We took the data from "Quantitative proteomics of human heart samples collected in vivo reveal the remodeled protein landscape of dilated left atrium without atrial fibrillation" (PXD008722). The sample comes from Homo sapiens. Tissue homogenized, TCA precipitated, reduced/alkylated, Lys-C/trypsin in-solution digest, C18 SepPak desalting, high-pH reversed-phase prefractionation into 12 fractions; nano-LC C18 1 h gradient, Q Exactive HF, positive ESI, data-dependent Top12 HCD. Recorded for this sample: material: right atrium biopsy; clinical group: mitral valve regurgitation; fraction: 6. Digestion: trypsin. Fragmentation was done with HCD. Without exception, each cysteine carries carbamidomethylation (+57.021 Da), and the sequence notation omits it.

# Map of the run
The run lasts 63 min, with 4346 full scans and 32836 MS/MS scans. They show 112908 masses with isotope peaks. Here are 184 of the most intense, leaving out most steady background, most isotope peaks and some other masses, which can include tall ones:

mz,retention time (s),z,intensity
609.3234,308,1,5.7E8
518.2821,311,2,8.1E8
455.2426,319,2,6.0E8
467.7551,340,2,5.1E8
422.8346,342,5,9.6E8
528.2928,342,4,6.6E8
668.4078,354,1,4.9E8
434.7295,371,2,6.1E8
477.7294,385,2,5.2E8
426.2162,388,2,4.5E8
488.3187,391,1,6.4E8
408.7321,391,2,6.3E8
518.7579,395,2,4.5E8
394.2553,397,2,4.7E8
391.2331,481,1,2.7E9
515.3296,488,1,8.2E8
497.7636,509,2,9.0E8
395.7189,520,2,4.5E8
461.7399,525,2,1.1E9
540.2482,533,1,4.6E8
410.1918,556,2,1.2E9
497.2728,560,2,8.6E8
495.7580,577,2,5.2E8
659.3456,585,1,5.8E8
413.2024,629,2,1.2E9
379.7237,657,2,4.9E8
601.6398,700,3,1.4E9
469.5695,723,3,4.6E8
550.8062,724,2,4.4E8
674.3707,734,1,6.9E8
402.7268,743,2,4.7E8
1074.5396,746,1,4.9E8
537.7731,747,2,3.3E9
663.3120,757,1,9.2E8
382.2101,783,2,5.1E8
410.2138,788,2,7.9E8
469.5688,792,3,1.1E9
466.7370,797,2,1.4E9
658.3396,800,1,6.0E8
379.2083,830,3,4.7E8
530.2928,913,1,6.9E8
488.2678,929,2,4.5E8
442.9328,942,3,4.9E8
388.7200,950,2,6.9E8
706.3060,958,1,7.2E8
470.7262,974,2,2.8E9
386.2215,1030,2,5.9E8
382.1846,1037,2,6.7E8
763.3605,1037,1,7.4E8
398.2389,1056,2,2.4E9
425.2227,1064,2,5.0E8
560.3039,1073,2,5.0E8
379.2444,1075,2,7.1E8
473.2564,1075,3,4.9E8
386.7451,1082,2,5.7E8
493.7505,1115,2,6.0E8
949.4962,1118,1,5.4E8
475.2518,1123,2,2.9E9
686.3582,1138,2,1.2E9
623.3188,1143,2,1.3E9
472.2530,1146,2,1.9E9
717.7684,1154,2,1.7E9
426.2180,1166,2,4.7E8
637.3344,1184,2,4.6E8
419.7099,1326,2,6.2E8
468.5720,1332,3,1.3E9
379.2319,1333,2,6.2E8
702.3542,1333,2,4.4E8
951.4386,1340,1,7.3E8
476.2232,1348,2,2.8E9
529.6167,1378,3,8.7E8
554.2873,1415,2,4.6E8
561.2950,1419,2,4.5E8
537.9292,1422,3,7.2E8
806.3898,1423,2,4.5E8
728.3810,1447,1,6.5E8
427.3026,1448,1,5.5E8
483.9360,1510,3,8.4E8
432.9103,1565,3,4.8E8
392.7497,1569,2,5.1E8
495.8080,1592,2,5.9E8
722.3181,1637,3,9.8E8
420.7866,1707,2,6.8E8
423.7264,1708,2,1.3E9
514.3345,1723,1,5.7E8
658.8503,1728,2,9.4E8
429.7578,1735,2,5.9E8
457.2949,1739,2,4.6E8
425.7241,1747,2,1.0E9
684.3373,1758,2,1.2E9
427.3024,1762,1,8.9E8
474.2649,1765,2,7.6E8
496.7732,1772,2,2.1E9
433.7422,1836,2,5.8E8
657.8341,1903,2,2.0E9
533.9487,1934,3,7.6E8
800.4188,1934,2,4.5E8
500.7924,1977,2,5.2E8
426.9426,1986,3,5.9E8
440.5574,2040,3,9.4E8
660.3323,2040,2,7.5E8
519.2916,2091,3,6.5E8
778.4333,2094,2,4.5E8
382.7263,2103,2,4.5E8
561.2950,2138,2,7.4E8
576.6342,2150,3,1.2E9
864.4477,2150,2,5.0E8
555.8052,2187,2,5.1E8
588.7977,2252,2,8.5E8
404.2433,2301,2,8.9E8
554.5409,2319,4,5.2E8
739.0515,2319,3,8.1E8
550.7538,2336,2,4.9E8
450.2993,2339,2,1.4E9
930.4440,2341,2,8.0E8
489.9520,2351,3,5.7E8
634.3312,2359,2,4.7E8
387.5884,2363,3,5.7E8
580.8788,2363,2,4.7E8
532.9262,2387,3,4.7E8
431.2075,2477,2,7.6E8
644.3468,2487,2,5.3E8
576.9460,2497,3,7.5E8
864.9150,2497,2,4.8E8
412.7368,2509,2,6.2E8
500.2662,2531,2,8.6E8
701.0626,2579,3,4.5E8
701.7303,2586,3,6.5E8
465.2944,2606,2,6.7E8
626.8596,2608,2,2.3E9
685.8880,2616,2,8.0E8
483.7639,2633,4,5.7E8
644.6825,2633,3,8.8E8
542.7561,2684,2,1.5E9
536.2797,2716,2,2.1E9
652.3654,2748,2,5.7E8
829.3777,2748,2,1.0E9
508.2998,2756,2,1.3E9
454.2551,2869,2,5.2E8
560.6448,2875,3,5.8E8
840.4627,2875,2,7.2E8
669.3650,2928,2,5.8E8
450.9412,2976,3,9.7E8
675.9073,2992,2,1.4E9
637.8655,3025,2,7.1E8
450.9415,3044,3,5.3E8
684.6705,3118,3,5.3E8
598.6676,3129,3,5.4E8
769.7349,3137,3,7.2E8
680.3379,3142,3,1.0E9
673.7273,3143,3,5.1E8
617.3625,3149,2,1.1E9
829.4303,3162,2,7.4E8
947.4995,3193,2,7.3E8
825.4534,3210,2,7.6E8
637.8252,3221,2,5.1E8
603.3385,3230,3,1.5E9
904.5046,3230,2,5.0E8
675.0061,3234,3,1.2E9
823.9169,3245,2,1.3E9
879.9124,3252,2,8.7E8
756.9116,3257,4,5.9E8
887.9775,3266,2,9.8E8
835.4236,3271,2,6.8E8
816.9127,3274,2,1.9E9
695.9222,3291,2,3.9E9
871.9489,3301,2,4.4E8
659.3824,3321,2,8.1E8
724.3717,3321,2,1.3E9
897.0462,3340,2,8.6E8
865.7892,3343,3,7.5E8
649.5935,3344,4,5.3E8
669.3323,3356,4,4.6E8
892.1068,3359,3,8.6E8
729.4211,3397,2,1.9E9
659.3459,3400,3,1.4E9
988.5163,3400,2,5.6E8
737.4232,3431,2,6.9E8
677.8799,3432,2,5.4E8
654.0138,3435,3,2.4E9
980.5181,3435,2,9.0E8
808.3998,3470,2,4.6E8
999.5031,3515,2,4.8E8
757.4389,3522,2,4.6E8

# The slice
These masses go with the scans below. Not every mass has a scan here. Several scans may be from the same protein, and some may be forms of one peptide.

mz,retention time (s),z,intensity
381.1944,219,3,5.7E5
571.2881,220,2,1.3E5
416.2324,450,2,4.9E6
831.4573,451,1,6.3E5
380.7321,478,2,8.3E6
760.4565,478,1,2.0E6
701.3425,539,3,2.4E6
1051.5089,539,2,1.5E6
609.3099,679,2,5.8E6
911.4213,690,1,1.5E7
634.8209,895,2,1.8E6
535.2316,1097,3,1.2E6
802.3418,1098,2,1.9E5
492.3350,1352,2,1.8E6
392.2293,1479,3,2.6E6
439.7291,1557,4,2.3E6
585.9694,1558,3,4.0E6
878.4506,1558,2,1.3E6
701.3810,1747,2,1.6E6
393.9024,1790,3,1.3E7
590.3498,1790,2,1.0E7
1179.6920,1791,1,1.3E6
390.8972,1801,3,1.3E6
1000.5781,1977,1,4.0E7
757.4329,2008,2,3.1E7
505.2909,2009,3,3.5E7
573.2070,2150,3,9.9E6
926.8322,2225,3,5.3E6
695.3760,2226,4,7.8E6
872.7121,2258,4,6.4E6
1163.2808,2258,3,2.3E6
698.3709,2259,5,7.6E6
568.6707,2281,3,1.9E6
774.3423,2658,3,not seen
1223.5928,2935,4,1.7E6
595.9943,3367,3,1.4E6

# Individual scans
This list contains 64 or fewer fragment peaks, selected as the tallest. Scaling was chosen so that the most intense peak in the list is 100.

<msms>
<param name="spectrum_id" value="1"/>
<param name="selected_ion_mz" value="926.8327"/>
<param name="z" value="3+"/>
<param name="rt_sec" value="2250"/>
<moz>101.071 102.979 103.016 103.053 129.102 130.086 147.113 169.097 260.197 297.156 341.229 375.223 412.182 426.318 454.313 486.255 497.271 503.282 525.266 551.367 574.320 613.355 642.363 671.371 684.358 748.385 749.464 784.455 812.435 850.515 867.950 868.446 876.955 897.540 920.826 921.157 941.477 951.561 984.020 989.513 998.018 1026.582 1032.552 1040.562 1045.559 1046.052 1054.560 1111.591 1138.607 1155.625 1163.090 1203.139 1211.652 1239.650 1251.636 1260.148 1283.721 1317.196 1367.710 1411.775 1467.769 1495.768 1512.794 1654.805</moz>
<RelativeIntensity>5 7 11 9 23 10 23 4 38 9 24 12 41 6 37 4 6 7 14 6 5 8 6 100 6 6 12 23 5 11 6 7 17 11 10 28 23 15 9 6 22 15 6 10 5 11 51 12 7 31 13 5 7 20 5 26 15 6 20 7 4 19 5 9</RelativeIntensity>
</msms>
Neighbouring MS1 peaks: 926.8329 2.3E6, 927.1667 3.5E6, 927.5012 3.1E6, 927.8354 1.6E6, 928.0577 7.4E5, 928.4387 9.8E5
Identified fragments:
147.113,y1
260.197,y2
375.223,y3
503.282,y4
574.320,y5
671.371,y6
784.455,y7
897.540,y8
1026.582,y9
1155.625,y10
1283.721,y11
642.363,y11++
1411.775,y12
1163.090,y20++
341.229,b3
454.313,b4
551.367,b5
749.464,b7
850.515,b8
951.561,b9
1111.591,b10
1239.650,b11
1367.710,b12
684.358,b12++
1495.768,b13
748.385,b13++
812.435,b14++
876.955,b15++
941.477,b16++
998.018,b17++
1054.560,b18++
1138.607,b20++
1260.148,b22++
129.102,y1-H2O
130.086,y1-NH3
486.255,y4-NH3
867.950,b15-H2O++
868.446,b15-NH3++
989.513,b17-NH3++
1045.559,b18-H2O++
1046.052,b18-NH3++
1251.636,b22-NH3++
426.318,a4
1211.652,a11
1467.769,a13
920.826,prec-H2O+++
921.157,prec-NH3+++
169.097,internal-PA
297.156,internal-PAQ
412.182,internal-PAQD
525.266,internal-PAQDI
101.071,imm Q
First choice: ALRLPPTTTCQQQKEELLPAQDIK
Posterior probability: 0.99

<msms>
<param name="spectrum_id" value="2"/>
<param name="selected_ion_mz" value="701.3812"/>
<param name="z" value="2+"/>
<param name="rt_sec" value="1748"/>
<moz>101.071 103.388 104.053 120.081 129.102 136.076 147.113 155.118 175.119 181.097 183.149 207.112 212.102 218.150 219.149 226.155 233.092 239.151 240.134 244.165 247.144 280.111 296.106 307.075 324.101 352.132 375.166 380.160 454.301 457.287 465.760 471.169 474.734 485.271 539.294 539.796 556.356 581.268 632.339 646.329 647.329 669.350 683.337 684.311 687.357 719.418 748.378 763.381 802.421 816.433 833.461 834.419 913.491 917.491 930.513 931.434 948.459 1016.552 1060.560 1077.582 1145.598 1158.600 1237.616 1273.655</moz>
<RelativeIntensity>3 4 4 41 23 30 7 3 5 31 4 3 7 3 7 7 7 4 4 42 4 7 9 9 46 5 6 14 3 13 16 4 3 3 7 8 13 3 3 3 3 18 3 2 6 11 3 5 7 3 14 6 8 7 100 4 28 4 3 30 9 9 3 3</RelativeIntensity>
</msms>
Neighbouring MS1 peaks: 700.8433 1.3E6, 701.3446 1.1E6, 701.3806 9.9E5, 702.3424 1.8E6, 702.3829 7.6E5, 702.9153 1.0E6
Identified fragments:
147.113,y1
244.165,y2
454.301,y4
917.491,y8
1016.552,y9
1145.598,y10
1273.655,y11
485.271,b4
632.339,b5
763.381,b6
834.419,b7
948.459,b8
474.734,b8++
1158.600,b10
129.102,y1-H2O
226.155,y2-H2O
239.151,b2-H2O
240.134,b2-NH3
931.434,b8-NH3
101.071,imm Q
104.053,imm M
120.081,imm F
First choice: KQEVFMANPIPK
Posterior probability: 0.99
Likely co-fragmented peptide: YCFPNYVGRPK [z=2] - b2 324.101, y4 457.287, b3 471.169, y5 556.356, y6 719.418, y7 833.461, y8 930.513, y9 1077.582, y10 1237.616

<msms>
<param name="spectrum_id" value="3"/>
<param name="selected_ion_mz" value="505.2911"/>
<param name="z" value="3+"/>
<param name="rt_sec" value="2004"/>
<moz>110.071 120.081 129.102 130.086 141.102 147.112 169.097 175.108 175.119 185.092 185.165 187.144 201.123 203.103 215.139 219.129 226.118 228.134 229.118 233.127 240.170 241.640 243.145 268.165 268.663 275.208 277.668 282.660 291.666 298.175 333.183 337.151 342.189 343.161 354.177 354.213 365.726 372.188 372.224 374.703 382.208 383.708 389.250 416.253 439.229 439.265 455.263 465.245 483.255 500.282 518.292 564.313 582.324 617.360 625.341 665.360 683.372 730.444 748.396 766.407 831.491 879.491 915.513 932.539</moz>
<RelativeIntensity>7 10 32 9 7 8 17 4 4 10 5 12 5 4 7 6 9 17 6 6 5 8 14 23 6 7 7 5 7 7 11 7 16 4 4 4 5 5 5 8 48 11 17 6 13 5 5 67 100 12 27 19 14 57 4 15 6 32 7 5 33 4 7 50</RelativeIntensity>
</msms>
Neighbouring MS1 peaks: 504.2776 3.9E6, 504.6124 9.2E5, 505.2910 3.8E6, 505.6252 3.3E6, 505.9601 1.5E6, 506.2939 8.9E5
Identified fragments:
175.119,y1
389.250,y3
831.491,y7
416.253,y7++
932.539,y8
582.324,b5
291.666,b5++
683.372,b6
342.189,b6++
372.224,y3-NH3
915.513,y8-NH3
564.313,b5-H2O
282.660,b5-H2O++
665.360,b6-H2O
333.183,b6-H2O++
First choice: ENPLKTSLELITR
Posterior probability: 0.75
Close rivals: ENPLKTSLLEITR [0.15]
The order of two neighbouring residues is in doubt.

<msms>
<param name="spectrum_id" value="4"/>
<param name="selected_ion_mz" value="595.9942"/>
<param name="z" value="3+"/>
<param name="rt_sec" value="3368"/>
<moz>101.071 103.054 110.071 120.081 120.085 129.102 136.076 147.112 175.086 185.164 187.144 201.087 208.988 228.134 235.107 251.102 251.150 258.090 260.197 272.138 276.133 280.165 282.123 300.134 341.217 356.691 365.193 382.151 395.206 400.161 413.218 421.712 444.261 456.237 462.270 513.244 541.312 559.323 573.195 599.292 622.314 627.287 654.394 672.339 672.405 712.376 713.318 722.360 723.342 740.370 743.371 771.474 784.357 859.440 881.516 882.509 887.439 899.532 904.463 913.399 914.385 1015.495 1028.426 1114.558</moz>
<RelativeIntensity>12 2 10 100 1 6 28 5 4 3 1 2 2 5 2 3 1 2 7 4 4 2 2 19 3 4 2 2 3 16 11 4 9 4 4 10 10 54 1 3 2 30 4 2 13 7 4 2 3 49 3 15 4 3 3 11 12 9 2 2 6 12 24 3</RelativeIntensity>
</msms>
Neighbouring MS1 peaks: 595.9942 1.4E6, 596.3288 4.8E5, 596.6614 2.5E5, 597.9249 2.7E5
Identified fragments:
147.112,y1
260.197,y2
462.270,y3
559.323,y4
280.165,y4++
672.405,y5
771.474,y6
899.532,y7
400.161,b3
513.244,b4
627.287,b5
740.370,b6
887.439,b7
1015.495,b8
1114.558,b9
129.102,y1-H2O
444.261,y3-H2O
541.312,y4-H2O
882.509,y7-NH3
382.151,b3-H2O
722.360,b6-H2O
723.342,b6-NH3
235.107,a2
599.292,a5
712.376,a6
859.440,a7
228.134,internal-IN
251.150,internal-HI
272.138,internal-PW(ox)-CO
276.133,internal-FQ
300.134,internal-PW(ox)
341.217,internal-INL
365.193,internal-HIN
413.218,internal-LPW(ox)
101.071,imm Q
110.071,imm H
120.081,imm F
First choice: DFHINLFQVLPW(ox)LK
Posterior probability: 0.75

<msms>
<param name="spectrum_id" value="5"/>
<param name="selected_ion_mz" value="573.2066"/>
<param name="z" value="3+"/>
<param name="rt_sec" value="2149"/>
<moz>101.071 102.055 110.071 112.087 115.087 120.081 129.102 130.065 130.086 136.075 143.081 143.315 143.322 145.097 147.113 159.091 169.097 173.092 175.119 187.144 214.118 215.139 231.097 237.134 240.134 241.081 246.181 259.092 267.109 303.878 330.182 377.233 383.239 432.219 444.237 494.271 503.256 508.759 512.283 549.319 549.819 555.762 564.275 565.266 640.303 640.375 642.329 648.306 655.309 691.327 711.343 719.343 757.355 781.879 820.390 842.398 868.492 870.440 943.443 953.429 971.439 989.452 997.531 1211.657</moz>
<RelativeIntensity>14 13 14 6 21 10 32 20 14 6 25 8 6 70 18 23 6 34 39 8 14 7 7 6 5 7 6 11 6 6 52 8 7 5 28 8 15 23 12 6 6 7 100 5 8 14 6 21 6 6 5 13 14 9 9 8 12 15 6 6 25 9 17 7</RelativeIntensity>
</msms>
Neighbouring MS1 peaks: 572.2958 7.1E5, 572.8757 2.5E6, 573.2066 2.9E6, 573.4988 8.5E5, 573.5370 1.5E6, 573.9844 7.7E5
Identified fragments: no assignments
First choice: no reliable match

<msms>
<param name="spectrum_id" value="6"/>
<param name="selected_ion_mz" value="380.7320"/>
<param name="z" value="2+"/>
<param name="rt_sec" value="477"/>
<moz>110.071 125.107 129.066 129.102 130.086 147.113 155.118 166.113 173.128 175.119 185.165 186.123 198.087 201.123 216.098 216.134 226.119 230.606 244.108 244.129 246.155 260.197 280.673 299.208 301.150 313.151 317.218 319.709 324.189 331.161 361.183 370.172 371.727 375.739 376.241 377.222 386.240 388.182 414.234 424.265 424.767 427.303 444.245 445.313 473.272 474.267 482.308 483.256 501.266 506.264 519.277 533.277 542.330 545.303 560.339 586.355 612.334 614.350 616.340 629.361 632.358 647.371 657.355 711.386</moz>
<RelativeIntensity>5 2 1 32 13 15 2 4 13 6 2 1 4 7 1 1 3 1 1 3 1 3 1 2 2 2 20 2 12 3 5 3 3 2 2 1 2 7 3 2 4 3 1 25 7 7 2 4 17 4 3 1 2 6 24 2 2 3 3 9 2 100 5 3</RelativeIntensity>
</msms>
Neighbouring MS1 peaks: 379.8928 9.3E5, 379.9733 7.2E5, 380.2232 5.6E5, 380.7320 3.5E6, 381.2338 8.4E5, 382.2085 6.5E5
Identified fragments:
147.113,y1
260.197,y2
317.218,y3
445.313,y4
560.339,y5
280.673,y5++
647.371,y6
324.189,y6++
201.123,b2
444.245,b4
501.266,b5
614.350,b6
129.102,y1-H2O
130.086,y1-NH3
299.208,y3-H2O
427.303,y4-H2O
542.330,y5-H2O
629.361,y6-H2O
483.256,b5-H2O
173.128,a2
473.272,a5
586.355,a6
371.727,prec-H2O++
186.123,internal-KG
216.134,internal-DK-CO
244.129,internal-DK
301.150,internal-DKG
313.151,internal-SDK-H2O
331.161,internal-SDK
388.182,internal-SDKG
414.234,internal-DKGL
First choice: LSDKGLK
Posterior probability: 0.99

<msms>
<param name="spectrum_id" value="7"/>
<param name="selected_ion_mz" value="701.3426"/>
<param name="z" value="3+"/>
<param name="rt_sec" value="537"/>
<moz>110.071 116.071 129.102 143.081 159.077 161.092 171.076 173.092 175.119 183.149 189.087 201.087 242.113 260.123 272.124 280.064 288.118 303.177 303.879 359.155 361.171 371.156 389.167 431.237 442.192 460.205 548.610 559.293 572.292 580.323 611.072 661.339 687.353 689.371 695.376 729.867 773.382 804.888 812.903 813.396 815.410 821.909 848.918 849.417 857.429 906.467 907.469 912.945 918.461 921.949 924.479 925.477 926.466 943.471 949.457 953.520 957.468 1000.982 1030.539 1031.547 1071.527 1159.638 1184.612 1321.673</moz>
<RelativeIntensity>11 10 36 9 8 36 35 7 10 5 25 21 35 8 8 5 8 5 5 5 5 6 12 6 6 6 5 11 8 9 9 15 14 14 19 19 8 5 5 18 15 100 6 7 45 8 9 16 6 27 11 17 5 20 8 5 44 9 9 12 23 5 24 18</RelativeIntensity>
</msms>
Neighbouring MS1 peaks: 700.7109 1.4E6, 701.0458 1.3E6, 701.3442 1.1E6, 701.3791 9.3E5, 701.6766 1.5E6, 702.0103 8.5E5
Identified fragments:
175.119,y1
303.177,y2
431.237,y3
559.293,y4
687.353,y5
815.410,y6
943.471,y7
1071.527,y8
1184.612,y9
1321.673,y10
661.339,y10++
729.867,y11++
773.382,y12++
821.909,y13++
857.429,y14++
921.949,y15++
957.468,y16++
1000.982,y17++
189.087,b2
260.123,b3
389.167,b4
460.205,b5
812.903,y13-H2O++
813.396,y13-NH3++
848.918,y14-NH3++
912.945,y15-H2O++
171.076,b2-H2O
242.113,b3-H2O
371.156,b4-H2O
442.192,b5-H2O
161.092,a2
361.171,a4
159.077,internal-SA
173.092,internal-AE-CO
201.087,internal-AE
272.124,internal-AEA
288.118,internal-SAE
359.155,internal-SAEA
572.292,internal-PSHHL
110.071,imm H
849.417,y14-NH3++ M+1
First choice: TSAEAPSHHLQQQQQQQR
Posterior probability: 0.99

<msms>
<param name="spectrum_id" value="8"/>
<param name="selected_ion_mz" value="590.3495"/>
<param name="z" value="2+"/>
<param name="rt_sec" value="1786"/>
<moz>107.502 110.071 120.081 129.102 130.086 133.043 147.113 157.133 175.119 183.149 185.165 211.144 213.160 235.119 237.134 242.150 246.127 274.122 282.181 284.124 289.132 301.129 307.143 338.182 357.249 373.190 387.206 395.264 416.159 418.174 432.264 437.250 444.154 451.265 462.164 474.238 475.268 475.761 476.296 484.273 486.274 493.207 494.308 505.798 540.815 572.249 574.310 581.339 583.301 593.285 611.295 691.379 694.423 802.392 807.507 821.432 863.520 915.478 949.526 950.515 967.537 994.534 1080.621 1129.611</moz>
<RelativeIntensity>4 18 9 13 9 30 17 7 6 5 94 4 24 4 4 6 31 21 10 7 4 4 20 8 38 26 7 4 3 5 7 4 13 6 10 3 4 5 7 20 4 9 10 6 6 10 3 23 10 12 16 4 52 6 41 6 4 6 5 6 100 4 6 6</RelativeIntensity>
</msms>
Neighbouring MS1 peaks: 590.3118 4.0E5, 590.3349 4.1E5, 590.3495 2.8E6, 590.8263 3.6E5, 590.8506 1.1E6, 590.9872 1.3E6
Identified fragments:
147.113,y1
357.249,y3
494.308,y4
581.339,y5
694.423,y6
807.507,y7
967.537,y8
484.273,y8++
1080.621,y9
540.815,y9++
213.160,b2
373.190,b3
486.274,b4
129.102,y1-H2O
130.086,y1-NH3
476.296,y4-H2O
949.526,y8-H2O
950.515,y8-NH3
475.268,y8-H2O++
475.761,y8-NH3++
185.165,a2
183.149,internal-PI-CO
211.144,internal-PI
235.119,internal-HP
246.127,internal-IC-CO
274.122,internal-IC
338.182,internal-LSH
387.206,internal-ICI
451.265,internal-ILSH
474.238,internal-CILS
110.071,imm H
133.043,imm C(cam)
First choice: VICILSHPIK
Posterior probability: 0.99

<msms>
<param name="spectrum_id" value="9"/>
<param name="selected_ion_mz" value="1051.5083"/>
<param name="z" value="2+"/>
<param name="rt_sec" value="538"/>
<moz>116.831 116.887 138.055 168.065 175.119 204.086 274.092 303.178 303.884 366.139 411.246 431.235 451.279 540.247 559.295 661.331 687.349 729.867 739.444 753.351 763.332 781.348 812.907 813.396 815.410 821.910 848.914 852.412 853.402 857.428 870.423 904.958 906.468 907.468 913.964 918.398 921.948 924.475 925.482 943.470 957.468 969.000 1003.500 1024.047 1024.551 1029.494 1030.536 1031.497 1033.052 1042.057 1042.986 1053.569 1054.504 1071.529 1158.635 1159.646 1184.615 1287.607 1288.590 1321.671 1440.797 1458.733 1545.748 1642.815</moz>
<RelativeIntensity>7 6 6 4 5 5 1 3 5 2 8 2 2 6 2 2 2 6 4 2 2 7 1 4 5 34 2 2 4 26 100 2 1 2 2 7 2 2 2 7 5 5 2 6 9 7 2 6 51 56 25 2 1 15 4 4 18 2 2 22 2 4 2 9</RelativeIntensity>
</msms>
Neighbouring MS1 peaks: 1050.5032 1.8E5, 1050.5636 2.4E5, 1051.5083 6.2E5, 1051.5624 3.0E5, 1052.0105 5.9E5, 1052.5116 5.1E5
Same neutral mass as scan 7, at another charge and at about the same time. The peaks in common include that scan's y9, y10, y10++, y11++, y13++, y14++, y15++ and y16++.
Identified fragments:
175.119,y1
303.178,y2
431.235,y3
559.295,y4
687.349,y5
815.410,y6
943.470,y7
1071.529,y8
1184.615,y9
1321.671,y10
661.331,y10++
1458.733,y11
729.867,y11++
1545.748,y12
1642.815,y13
821.910,y13++
857.428,y14++
921.948,y15++
957.468,y16++
781.348,b8
918.398,b9
1031.497,b10
1287.607,b12
1054.504,y8-NH3
812.907,y13-H2O++
813.396,y13-NH3++
848.914,y14-NH3++
763.332,b8-H2O
753.351,a8
1003.500,a10
1042.986,prec-NH3++
First choice: TSAEAPSHHLQQQQQQQR
Posterior probability: 0.99

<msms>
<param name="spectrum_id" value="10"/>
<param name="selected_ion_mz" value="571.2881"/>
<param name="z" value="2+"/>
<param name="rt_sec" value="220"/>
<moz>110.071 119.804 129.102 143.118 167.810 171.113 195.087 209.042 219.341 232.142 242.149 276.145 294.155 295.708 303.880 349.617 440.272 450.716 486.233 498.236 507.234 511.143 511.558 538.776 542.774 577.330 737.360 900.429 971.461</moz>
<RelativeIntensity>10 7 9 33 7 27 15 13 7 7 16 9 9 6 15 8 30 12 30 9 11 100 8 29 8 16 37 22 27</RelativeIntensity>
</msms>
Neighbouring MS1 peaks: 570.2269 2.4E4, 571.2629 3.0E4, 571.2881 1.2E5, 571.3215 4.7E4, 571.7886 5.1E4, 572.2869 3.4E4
Identified fragments:
440.272,y3
577.330,y4
737.360,y5
900.429,y6
450.716,y6++
971.461,y7
486.233,y7++
542.774,y8++
171.113,b2
242.149,b3
498.236,b8++
129.102,y1-H2O
143.118,a2
110.071,imm H
First choice: GLAYCHHRK
Posterior probability: 0.99

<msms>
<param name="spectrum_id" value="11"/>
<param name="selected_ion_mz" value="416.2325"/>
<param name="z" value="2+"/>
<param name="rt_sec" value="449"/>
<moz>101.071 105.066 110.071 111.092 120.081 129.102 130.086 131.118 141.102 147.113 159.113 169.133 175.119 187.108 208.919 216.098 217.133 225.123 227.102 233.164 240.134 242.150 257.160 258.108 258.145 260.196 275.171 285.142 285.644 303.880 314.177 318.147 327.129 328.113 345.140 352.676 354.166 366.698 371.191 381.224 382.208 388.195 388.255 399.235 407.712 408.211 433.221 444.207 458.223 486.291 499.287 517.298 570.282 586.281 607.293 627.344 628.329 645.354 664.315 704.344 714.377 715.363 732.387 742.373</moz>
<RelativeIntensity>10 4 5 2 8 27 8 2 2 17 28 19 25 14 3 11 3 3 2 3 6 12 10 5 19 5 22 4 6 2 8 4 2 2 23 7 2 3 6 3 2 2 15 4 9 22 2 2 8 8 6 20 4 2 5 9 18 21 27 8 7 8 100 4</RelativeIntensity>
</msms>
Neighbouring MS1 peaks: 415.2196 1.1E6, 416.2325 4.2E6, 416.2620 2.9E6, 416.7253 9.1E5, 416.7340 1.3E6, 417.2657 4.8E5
Identified fragments:
147.113,y1
275.171,y2
388.255,y3
517.298,y4
645.354,y5
732.387,y6
366.698,y6++
187.108,b2
444.207,b4
129.102,y1-H2O
130.086,y1-NH3
257.160,y2-H2O
258.145,y2-NH3
499.287,y4-H2O
627.344,y5-H2O
628.329,y5-NH3
314.177,y5-H2O++
714.377,y6-H2O
715.363,y6-NH3
159.113,a2
216.098,internal-SQ
242.150,internal-IQ
258.108,internal-QE
327.129,internal-SQE-H2O
345.140,internal-SQE
371.191,internal-QEI
458.223,internal-SQEI
101.071,imm Q
First choice: VSQEIQK
Posterior probability: 0.99

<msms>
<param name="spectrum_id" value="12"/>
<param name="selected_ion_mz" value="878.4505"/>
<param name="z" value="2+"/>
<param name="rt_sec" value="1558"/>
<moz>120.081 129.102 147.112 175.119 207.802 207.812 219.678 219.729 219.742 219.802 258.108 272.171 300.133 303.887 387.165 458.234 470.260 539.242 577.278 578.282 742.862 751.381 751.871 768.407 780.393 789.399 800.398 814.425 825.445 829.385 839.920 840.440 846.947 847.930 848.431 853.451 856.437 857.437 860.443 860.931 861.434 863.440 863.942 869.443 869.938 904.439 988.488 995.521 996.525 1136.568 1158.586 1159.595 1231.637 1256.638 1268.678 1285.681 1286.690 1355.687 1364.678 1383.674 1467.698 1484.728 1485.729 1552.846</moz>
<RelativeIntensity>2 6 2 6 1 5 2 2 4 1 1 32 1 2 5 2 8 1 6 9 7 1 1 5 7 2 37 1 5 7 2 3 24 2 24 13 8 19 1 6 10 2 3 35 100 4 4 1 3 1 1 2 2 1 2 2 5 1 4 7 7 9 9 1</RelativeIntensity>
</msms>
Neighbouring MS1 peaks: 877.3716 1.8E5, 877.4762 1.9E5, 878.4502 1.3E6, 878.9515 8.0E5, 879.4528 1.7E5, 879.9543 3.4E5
Identified fragments:
175.119,y1
272.171,y2
458.234,y4
768.407,y7
988.488,b8
1355.687,b12
1484.728,b13
742.862,b13++
751.381,y7-NH3
1467.698,b13-NH3
869.443,prec-H2O++
869.938,prec-NH3++
120.081,imm F
1485.729,b13 M+1
First choice: YFFTSVSRPGRGEPR
Posterior probability: 0.90

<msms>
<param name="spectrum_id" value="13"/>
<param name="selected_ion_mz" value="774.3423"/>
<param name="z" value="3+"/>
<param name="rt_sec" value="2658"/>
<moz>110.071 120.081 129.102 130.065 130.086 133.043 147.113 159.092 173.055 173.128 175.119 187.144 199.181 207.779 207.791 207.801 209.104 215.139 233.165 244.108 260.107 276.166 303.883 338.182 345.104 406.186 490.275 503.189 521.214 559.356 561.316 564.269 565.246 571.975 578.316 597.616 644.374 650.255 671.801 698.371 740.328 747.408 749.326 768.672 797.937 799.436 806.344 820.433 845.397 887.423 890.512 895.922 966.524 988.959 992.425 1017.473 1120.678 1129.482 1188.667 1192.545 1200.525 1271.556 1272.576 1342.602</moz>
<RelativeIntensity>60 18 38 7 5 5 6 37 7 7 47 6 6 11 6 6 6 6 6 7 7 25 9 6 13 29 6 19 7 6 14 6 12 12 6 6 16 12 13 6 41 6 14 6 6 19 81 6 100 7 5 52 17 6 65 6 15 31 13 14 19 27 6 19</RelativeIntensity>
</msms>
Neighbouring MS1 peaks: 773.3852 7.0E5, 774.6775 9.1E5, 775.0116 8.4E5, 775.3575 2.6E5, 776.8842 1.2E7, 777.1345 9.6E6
Identified fragments:
175.119,y1
406.186,y3
521.214,y4
650.255,y5
749.326,y6
806.344,y7
992.425,y8
1129.482,y9
565.246,y9++
1200.525,y10
1271.556,y11
1342.602,y12
671.801,y12++
740.328,y13++
845.397,y15++
895.922,y16++
988.959,y17++
1017.473,y18++
173.055,b2
345.104,b4
1192.545,b12
768.672,prec-NH3+++
209.104,internal-HA
244.108,internal-GW
490.275,internal-PLHAA
561.316,internal-PLHAAA
110.071,imm H
133.043,imm C(cam)
159.092,imm W
First choice: DGDGWTPLHAAAHWGVEDACR
Posterior probability: 0.99

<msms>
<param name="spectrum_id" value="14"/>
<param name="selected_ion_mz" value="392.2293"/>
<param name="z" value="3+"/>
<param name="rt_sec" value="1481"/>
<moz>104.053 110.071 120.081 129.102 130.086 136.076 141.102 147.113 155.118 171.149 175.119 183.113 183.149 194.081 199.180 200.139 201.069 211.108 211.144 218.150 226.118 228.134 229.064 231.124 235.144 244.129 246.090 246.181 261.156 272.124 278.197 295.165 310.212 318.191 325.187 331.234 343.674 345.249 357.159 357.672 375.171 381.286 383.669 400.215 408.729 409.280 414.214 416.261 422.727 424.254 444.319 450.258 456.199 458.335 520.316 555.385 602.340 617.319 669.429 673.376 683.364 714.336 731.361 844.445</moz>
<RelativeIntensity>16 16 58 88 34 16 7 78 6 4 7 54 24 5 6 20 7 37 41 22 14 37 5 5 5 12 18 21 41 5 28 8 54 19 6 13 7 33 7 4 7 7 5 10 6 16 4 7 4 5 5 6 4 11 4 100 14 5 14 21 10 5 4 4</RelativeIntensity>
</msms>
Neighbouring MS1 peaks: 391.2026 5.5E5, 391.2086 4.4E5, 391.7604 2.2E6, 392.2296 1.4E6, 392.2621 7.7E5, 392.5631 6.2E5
Identified fragments:
147.113,y1
218.150,y2
331.234,y3
444.319,y4
450.258,y8++
617.319,b5
731.361,b6
844.445,b7
422.727,b7++
129.102,y1-H2O
130.086,y1-NH3
200.139,y2-H2O
714.336,b6-NH3
357.672,b6-NH3++
414.214,b7-NH3++
456.199,internal-HGFN
110.071,imm H
120.081,imm F
First choice: FKHGFNLLAK
Posterior probability: 0.99
Likely co-fragmented peptide: LNPIVVK [z=2] - b2 228.134, y2 246.181, b3 325.187, y3 345.249, y4 458.335, y5 555.385, y6 669.429

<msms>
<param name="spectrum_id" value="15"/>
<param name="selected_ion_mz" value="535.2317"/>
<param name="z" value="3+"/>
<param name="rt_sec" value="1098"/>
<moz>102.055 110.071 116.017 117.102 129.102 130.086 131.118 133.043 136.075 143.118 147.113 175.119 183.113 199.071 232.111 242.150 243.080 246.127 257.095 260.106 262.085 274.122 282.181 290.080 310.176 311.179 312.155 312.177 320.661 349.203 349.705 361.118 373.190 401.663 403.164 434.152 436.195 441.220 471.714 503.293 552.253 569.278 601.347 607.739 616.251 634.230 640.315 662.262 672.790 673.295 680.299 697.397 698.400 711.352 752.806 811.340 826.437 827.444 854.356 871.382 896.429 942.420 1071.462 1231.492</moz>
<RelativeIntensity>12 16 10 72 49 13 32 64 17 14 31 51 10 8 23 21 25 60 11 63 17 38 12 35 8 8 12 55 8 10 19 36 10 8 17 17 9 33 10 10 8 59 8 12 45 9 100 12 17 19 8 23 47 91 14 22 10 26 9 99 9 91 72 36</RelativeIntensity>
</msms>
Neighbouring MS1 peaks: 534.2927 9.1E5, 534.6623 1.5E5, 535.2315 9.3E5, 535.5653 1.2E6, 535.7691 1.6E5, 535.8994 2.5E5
Identified fragments:
175.119,y1
312.177,y2
441.220,y3
569.278,y4
640.315,y5
320.661,y5++
711.352,y6
871.382,y7
436.195,y7++
942.420,y8
471.714,y8++
1071.462,y9
1231.492,y10
616.251,y10++
672.790,y11++
752.806,y12++
260.106,b2
373.190,b3
662.262,b5
552.253,y4-NH3
854.356,y7-NH3
607.739,y10-NH3++
232.111,a2
246.127,internal-CL-CO
262.085,internal-CE-CO
274.122,internal-CL
290.080,internal-CE
361.118,internal-CEA
403.164,internal-LCE
434.152,internal-CLC
102.055,imm E
110.071,imm H
133.043,imm C(cam)
673.295,y11++ M+1
First choice: VCLCEACAAQEHR
Posterior probability: 0.99

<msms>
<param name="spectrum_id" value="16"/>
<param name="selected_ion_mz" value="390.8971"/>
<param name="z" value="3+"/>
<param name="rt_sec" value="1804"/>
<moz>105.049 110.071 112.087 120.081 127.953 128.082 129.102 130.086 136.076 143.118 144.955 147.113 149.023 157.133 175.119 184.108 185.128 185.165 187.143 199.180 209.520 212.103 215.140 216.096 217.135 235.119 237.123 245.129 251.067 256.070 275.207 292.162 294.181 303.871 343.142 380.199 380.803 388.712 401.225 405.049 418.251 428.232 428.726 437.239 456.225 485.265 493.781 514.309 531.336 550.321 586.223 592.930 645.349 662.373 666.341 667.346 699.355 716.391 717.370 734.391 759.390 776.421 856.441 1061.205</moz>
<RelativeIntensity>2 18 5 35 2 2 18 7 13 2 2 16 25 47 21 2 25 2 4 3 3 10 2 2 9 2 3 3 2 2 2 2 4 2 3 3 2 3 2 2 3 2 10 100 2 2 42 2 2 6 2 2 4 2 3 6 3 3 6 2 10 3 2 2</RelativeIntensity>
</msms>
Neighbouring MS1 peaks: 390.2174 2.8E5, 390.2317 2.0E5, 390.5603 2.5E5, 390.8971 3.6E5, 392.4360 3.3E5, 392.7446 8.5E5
Identified fragments:
175.119,y1
418.251,y3
531.336,y4
662.373,y5
776.421,y6
388.712,y6++
437.239,y7++
493.781,y8++
550.321,y9++
185.128,b2
401.225,y3-NH3
514.309,y4-NH3
645.349,y5-NH3
759.390,y6-NH3
380.199,y6-NH3++
856.441,y7-NH3
428.232,y7-H2O++
428.726,y7-NH3++
485.265,y8-NH3++
157.133,a2
184.108,internal-PN-CO
212.103,internal-PN
343.142,internal-PNM
456.225,internal-LPNM
699.355,internal-PNMISR
112.087,imm R-NH3
First choice: ALLPNMISRR
Posterior probability: 0.99

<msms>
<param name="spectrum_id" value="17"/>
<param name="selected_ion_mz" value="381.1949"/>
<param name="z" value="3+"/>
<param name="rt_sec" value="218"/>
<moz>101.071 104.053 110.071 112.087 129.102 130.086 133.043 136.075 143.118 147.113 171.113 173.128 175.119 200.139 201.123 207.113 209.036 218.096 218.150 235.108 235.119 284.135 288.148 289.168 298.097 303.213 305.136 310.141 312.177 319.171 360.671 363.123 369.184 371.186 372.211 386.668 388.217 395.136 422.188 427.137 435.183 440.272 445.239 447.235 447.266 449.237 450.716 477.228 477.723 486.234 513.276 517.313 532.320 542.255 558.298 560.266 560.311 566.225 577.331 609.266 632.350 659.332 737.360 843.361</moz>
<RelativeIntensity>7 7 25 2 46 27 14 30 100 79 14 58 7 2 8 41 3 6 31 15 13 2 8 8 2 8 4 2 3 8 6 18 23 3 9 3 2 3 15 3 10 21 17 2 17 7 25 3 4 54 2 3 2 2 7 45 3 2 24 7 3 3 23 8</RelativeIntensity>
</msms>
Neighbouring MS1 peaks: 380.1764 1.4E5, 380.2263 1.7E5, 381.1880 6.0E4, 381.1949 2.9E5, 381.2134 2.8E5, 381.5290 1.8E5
Same neutral mass as scan 10, at another charge and at about the same time. The peaks in common include that scan's b2, y3, y4, y5, y6++ and y7++.
Identified fragments:
147.113,y1
303.213,y2
440.272,y3
577.331,y4
289.168,y4++
737.360,y5
369.184,y5++
450.716,y6++
486.234,y7++
171.113,b2
129.102,y1-H2O
130.086,y1-NH3
360.671,y5-NH3++
477.723,y7-NH3++
143.118,a2
207.113,internal-AY-CO
235.108,internal-AY
298.097,internal-CH
395.136,internal-AYC
110.071,imm H
112.087,imm R-NH3
133.043,imm C(cam)
136.075,imm Y
First choice: GLAYCHHRK
Posterior probability: 0.99
Likely co-fragmented peptide: TVDGPSGK [z=2] - b2 201.123, y4 388.217, y5 445.239, y6 560.266, y7 659.332

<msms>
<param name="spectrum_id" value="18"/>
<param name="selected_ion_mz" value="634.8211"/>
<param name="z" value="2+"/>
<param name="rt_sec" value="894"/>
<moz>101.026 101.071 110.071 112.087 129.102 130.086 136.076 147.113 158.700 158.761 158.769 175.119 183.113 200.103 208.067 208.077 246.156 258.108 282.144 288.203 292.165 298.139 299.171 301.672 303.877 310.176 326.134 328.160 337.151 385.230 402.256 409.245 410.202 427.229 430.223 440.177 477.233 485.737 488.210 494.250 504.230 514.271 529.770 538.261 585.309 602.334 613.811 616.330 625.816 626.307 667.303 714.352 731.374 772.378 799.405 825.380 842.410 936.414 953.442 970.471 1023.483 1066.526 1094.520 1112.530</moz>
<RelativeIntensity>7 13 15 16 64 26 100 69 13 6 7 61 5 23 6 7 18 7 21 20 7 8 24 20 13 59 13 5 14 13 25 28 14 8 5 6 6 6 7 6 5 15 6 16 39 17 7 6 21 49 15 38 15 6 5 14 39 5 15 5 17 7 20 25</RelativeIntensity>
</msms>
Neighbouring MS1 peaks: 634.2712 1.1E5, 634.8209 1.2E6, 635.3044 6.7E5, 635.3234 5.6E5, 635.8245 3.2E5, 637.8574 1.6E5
Identified fragments:
175.119,y1
246.156,y2
402.256,y3
602.334,y5
301.672,y5++
731.374,y6
430.223,y7++
494.250,y8++
529.770,y9++
282.144,b3
410.202,b4
538.261,b5
667.303,b6
1023.483,b9
1094.520,b10
385.230,y3-NH3
514.271,y4-NH3
585.309,y5-NH3
714.352,y6-NH3
842.410,y7-NH3
970.471,y8-NH3
485.737,y8-NH3++
183.113,a2
1066.526,a10
625.816,prec-H2O++
626.307,prec-NH3++
200.103,internal-AQ
258.108,internal-QE
299.171,internal-VAQ
328.160,internal-AQQ
427.229,internal-VAQQ
101.071,imm Q
112.087,imm R-NH3
First choice: (pyro)-QVAQQEAERAR
Posterior probability: 0.99

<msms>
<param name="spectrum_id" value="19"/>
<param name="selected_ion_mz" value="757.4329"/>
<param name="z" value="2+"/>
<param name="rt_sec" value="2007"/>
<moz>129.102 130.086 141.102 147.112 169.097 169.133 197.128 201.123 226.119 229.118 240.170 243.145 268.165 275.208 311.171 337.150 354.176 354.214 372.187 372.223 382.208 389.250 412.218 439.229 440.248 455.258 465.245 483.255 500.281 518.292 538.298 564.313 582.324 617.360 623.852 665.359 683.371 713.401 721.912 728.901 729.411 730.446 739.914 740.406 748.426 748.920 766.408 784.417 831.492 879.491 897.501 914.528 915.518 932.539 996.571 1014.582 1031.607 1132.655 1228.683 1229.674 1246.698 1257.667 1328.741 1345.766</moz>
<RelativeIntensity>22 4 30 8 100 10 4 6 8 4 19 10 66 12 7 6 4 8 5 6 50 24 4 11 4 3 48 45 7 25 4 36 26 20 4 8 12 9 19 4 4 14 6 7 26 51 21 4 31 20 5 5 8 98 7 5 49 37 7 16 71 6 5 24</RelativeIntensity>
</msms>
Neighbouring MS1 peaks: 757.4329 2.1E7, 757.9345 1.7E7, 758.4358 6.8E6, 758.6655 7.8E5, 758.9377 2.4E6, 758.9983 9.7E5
Identified fragments:
389.250,y3
518.292,y4
831.492,y7
932.539,y8
582.324,b5
683.371,b6
996.571,b9
372.223,y3-NH3
500.281,y4-H2O
914.528,y8-H2O
915.518,y8-NH3
564.313,b5-H2O
665.359,b6-H2O
748.426,prec-H2O++
748.920,prec-NH3++
First choice: ENPLKTSLLEITR
Posterior probability: 0.45
Close rivals: ENPLKTSLELITR [0.30]
The order of two neighbouring residues is in doubt.

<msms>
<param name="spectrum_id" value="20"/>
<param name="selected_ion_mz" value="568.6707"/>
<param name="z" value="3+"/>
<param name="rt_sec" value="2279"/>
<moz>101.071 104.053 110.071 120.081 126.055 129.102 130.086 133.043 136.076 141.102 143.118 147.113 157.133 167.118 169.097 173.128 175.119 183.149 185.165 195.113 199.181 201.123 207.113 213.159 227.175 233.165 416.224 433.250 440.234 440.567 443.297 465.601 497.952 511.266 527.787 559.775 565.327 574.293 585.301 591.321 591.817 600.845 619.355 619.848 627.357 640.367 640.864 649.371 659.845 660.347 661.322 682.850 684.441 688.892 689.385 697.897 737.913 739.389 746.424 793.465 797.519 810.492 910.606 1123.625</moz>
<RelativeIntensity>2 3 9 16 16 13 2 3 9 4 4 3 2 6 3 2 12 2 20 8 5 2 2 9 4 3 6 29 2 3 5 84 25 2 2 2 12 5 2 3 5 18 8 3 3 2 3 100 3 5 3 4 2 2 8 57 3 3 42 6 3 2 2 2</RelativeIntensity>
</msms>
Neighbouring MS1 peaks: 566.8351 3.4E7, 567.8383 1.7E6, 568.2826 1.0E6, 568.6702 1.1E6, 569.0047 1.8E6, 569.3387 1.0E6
Identified fragments:
175.119,y1
810.492,y7
565.327,y10++
600.845,y11++
649.371,y12++
697.897,y13++
465.601,y13+++
746.424,y14++
497.952,y14+++
213.159,b2
793.465,y7-NH3
640.367,y12-H2O++
640.864,y12-NH3++
688.892,y13-H2O++
689.385,y13-NH3++
737.913,y14-NH3++
185.165,a2
141.102,internal-PA-CO
167.118,internal-PP-CO
169.097,internal-PA
195.113,internal-PP
585.301,internal-PPAGYV
136.076,imm Y
First choice: VLPPPAGYVPIRTPAR
Posterior probability: 0.90

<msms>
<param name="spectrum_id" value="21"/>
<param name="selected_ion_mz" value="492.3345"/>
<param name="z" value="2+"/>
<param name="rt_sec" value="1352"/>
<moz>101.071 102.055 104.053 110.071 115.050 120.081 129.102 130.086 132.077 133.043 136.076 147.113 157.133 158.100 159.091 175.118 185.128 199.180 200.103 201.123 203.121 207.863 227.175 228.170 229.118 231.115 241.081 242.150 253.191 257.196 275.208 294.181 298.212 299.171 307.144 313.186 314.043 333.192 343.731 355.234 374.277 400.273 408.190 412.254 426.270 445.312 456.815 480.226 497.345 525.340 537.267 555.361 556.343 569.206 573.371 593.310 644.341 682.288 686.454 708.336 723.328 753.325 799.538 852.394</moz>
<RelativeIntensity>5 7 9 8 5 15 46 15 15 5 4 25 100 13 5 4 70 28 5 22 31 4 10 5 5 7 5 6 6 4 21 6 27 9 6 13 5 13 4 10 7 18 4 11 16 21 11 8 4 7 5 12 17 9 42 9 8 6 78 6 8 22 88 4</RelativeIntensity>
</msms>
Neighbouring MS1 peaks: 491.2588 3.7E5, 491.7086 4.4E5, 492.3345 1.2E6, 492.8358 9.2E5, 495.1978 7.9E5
Identified fragments:
147.113,y1
275.208,y2
374.277,y3
445.312,y4
573.371,y5
686.454,y6
343.731,y6++
799.538,y7
400.273,y7++
456.815,y8++
185.128,b2
298.212,b3
129.102,y1-H2O
130.086,y1-NH3
257.196,y2-H2O
556.343,y5-NH3
157.133,a2
199.180,internal-LL-CO
200.103,internal-QA
227.175,internal-LL
228.170,internal-VK
242.150,internal-IQ
299.171,internal-QAV
313.186,internal-IQA
355.234,internal-LIQ
412.254,internal-IQAV
426.270,internal-LIQA
101.071,imm Q
First choice: ALLIQAVKK
Posterior probability: 0.99

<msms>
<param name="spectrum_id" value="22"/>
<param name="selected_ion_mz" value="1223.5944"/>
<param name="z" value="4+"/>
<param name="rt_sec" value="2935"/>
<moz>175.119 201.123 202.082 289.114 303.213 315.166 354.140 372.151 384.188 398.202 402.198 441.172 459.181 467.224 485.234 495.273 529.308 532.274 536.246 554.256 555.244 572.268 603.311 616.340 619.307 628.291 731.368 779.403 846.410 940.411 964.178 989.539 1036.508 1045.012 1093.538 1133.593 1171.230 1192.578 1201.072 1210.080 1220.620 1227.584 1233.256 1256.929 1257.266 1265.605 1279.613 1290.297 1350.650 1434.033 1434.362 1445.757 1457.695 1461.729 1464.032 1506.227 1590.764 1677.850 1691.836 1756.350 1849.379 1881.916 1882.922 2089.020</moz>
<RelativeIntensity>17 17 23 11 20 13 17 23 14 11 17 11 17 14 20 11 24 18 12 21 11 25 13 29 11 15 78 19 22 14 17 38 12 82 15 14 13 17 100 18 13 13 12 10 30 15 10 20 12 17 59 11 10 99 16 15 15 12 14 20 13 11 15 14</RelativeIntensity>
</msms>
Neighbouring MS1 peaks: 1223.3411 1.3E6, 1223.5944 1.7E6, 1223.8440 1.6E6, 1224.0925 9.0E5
Identified fragments: no assignments
First choice: no peptide assigned

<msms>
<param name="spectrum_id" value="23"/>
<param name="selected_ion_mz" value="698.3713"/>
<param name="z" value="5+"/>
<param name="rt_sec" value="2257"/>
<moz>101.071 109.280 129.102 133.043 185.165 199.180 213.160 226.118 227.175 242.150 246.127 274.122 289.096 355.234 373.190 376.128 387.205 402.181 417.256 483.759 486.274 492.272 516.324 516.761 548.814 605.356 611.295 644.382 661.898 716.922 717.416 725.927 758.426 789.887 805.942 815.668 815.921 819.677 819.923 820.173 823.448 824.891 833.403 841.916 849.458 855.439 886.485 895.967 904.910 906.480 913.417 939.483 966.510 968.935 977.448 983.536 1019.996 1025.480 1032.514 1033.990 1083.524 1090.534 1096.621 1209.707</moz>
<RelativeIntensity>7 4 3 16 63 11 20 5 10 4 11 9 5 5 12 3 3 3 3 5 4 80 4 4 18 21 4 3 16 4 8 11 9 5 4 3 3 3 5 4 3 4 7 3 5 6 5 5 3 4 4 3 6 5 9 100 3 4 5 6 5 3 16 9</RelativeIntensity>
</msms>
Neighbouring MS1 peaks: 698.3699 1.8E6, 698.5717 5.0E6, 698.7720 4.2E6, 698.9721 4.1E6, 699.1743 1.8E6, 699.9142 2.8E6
Against scan 8, the neutral mass is about 2308.14 Da heavier. Shared peaks include scan 8's b2, b3 and b4.
Identified fragments:
417.256,y3
516.324,y4
644.382,y5
758.426,y6
886.485,y7
983.536,y8
492.272,y8++
1096.621,y9
548.814,y9++
1209.707,y10
605.356,y10++
661.898,y11++
725.927,y12++
805.942,y13++
849.458,y14++
906.480,y15++
213.160,b2
373.190,b3
486.274,b4
823.448,b7
895.967,b16++
939.483,b17++
1083.524,b19++
129.102,y1-H2O
966.510,y8-NH3
483.759,y8-NH3++
717.416,y12-NH3++
185.165,a2
199.180,internal-IL-CO
226.118,internal-PQ
227.175,internal-IL
242.150,internal-QI
246.127,internal-IC-CO
274.122,internal-IC
289.096,internal-CQ
355.234,internal-QII
376.128,internal-SCQ
387.205,internal-ICI
402.181,internal-CQI
101.071,imm Q
133.043,imm C(cam)
First choice: VICILSHPIKNTNDANSCQIIIPQNQVNRK
Posterior probability: 0.99

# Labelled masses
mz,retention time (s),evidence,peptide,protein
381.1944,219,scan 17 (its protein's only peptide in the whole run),GLAYCHHRK,CDK18 (rests on one peptide)
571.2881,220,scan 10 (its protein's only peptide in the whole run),GLAYCHHRK,CDK18 (rests on one peptide)
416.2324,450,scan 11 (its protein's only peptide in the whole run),VSQEIQK,CCDC91 (rests on one peptide)
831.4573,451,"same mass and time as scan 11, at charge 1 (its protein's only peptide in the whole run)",VSQEIQK,CCDC91 (rests on one peptide)
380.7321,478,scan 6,LSDKGLK,HNRNPU
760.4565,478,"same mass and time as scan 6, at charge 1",LSDKGLK,HNRNPU
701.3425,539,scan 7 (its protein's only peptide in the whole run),TSAEAPSHHLQQQQQQQR,TBC1D5 (rests on one peptide)
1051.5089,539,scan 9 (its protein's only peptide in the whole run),TSAEAPSHHLQQQQQQQR,TBC1D5 (rests on one peptide)
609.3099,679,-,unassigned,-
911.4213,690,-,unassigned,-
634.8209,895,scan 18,(pyro)-QVAQQEAERAR,PHB1
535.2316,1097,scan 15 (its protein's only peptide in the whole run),VCLCEACAAQEHR,TRIM47 (rests on one peptide)
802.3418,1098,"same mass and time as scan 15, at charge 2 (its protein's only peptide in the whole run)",VCLCEACAAQEHR,TRIM47 (rests on one peptide)
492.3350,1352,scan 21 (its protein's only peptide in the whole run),ALLIQAVKK,TPRG1L (rests on one peptide)
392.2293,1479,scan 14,FKHGFNLLAK,EPS8
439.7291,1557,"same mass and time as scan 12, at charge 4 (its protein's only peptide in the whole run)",YFFTSVSRPGRGEPR,HLA-A (rests on one peptide)
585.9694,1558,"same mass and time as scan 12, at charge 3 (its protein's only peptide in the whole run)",YFFTSVSRPGRGEPR,HLA-A (rests on one peptide)
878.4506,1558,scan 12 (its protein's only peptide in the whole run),YFFTSVSRPGRGEPR,HLA-A (rests on one peptide)
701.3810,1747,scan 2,KQEVFMANPIPK,DHRS7C
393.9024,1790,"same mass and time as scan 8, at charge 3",VICILSHPIK,GDI2
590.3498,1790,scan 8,VICILSHPIK,GDI2
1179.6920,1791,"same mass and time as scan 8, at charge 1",VICILSHPIK,GDI2
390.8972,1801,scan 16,ALLPNMISRR,DHRS7C
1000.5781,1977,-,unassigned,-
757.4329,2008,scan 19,ENPLKTSLLEITR (only a guess),-
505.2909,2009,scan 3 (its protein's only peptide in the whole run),ENPLKTSLELITR (uncertain),"MINDY4, if the peptide is right (rests on one peptide)"
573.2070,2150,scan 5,unassigned,-
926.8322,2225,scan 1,ALRLPPTTTCQQQKEELLPAQDIK,CFB
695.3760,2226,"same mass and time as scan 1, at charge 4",ALRLPPTTTCQQQKEELLPAQDIK,CFB
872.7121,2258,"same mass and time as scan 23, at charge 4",VICILSHPIKNTNDANSCQIIIPQNQVNRK,GDI2
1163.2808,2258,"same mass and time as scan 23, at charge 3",VICILSHPIKNTNDANSCQIIIPQNQVNRK,GDI2
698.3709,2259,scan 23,VICILSHPIKNTNDANSCQIIIPQNQVNRK,GDI2
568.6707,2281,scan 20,VLPPPAGYVPIRTPAR,SF3B1
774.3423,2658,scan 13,DGDGWTPLHAAAHWGVEDACR,PPP1R12C
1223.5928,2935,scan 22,unassigned,-
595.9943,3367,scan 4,DFHINLFQVLPW(ox)LK (uncertain),"CFB, if the peptide is right"

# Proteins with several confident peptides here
- Scans 2 and 16: 2 peptides of Dehydrogenase/reductase SDR family member 7C (DHRS7C, A6NNS2). These scans cover residues 161-170 and 270-281 of its 312 residues.
- Scans 8 and 23: 2 peptides of Rab GDP dissociation inhibitor beta (GDI2, P50395). These scans cover residues 300-329 of its 445 residues.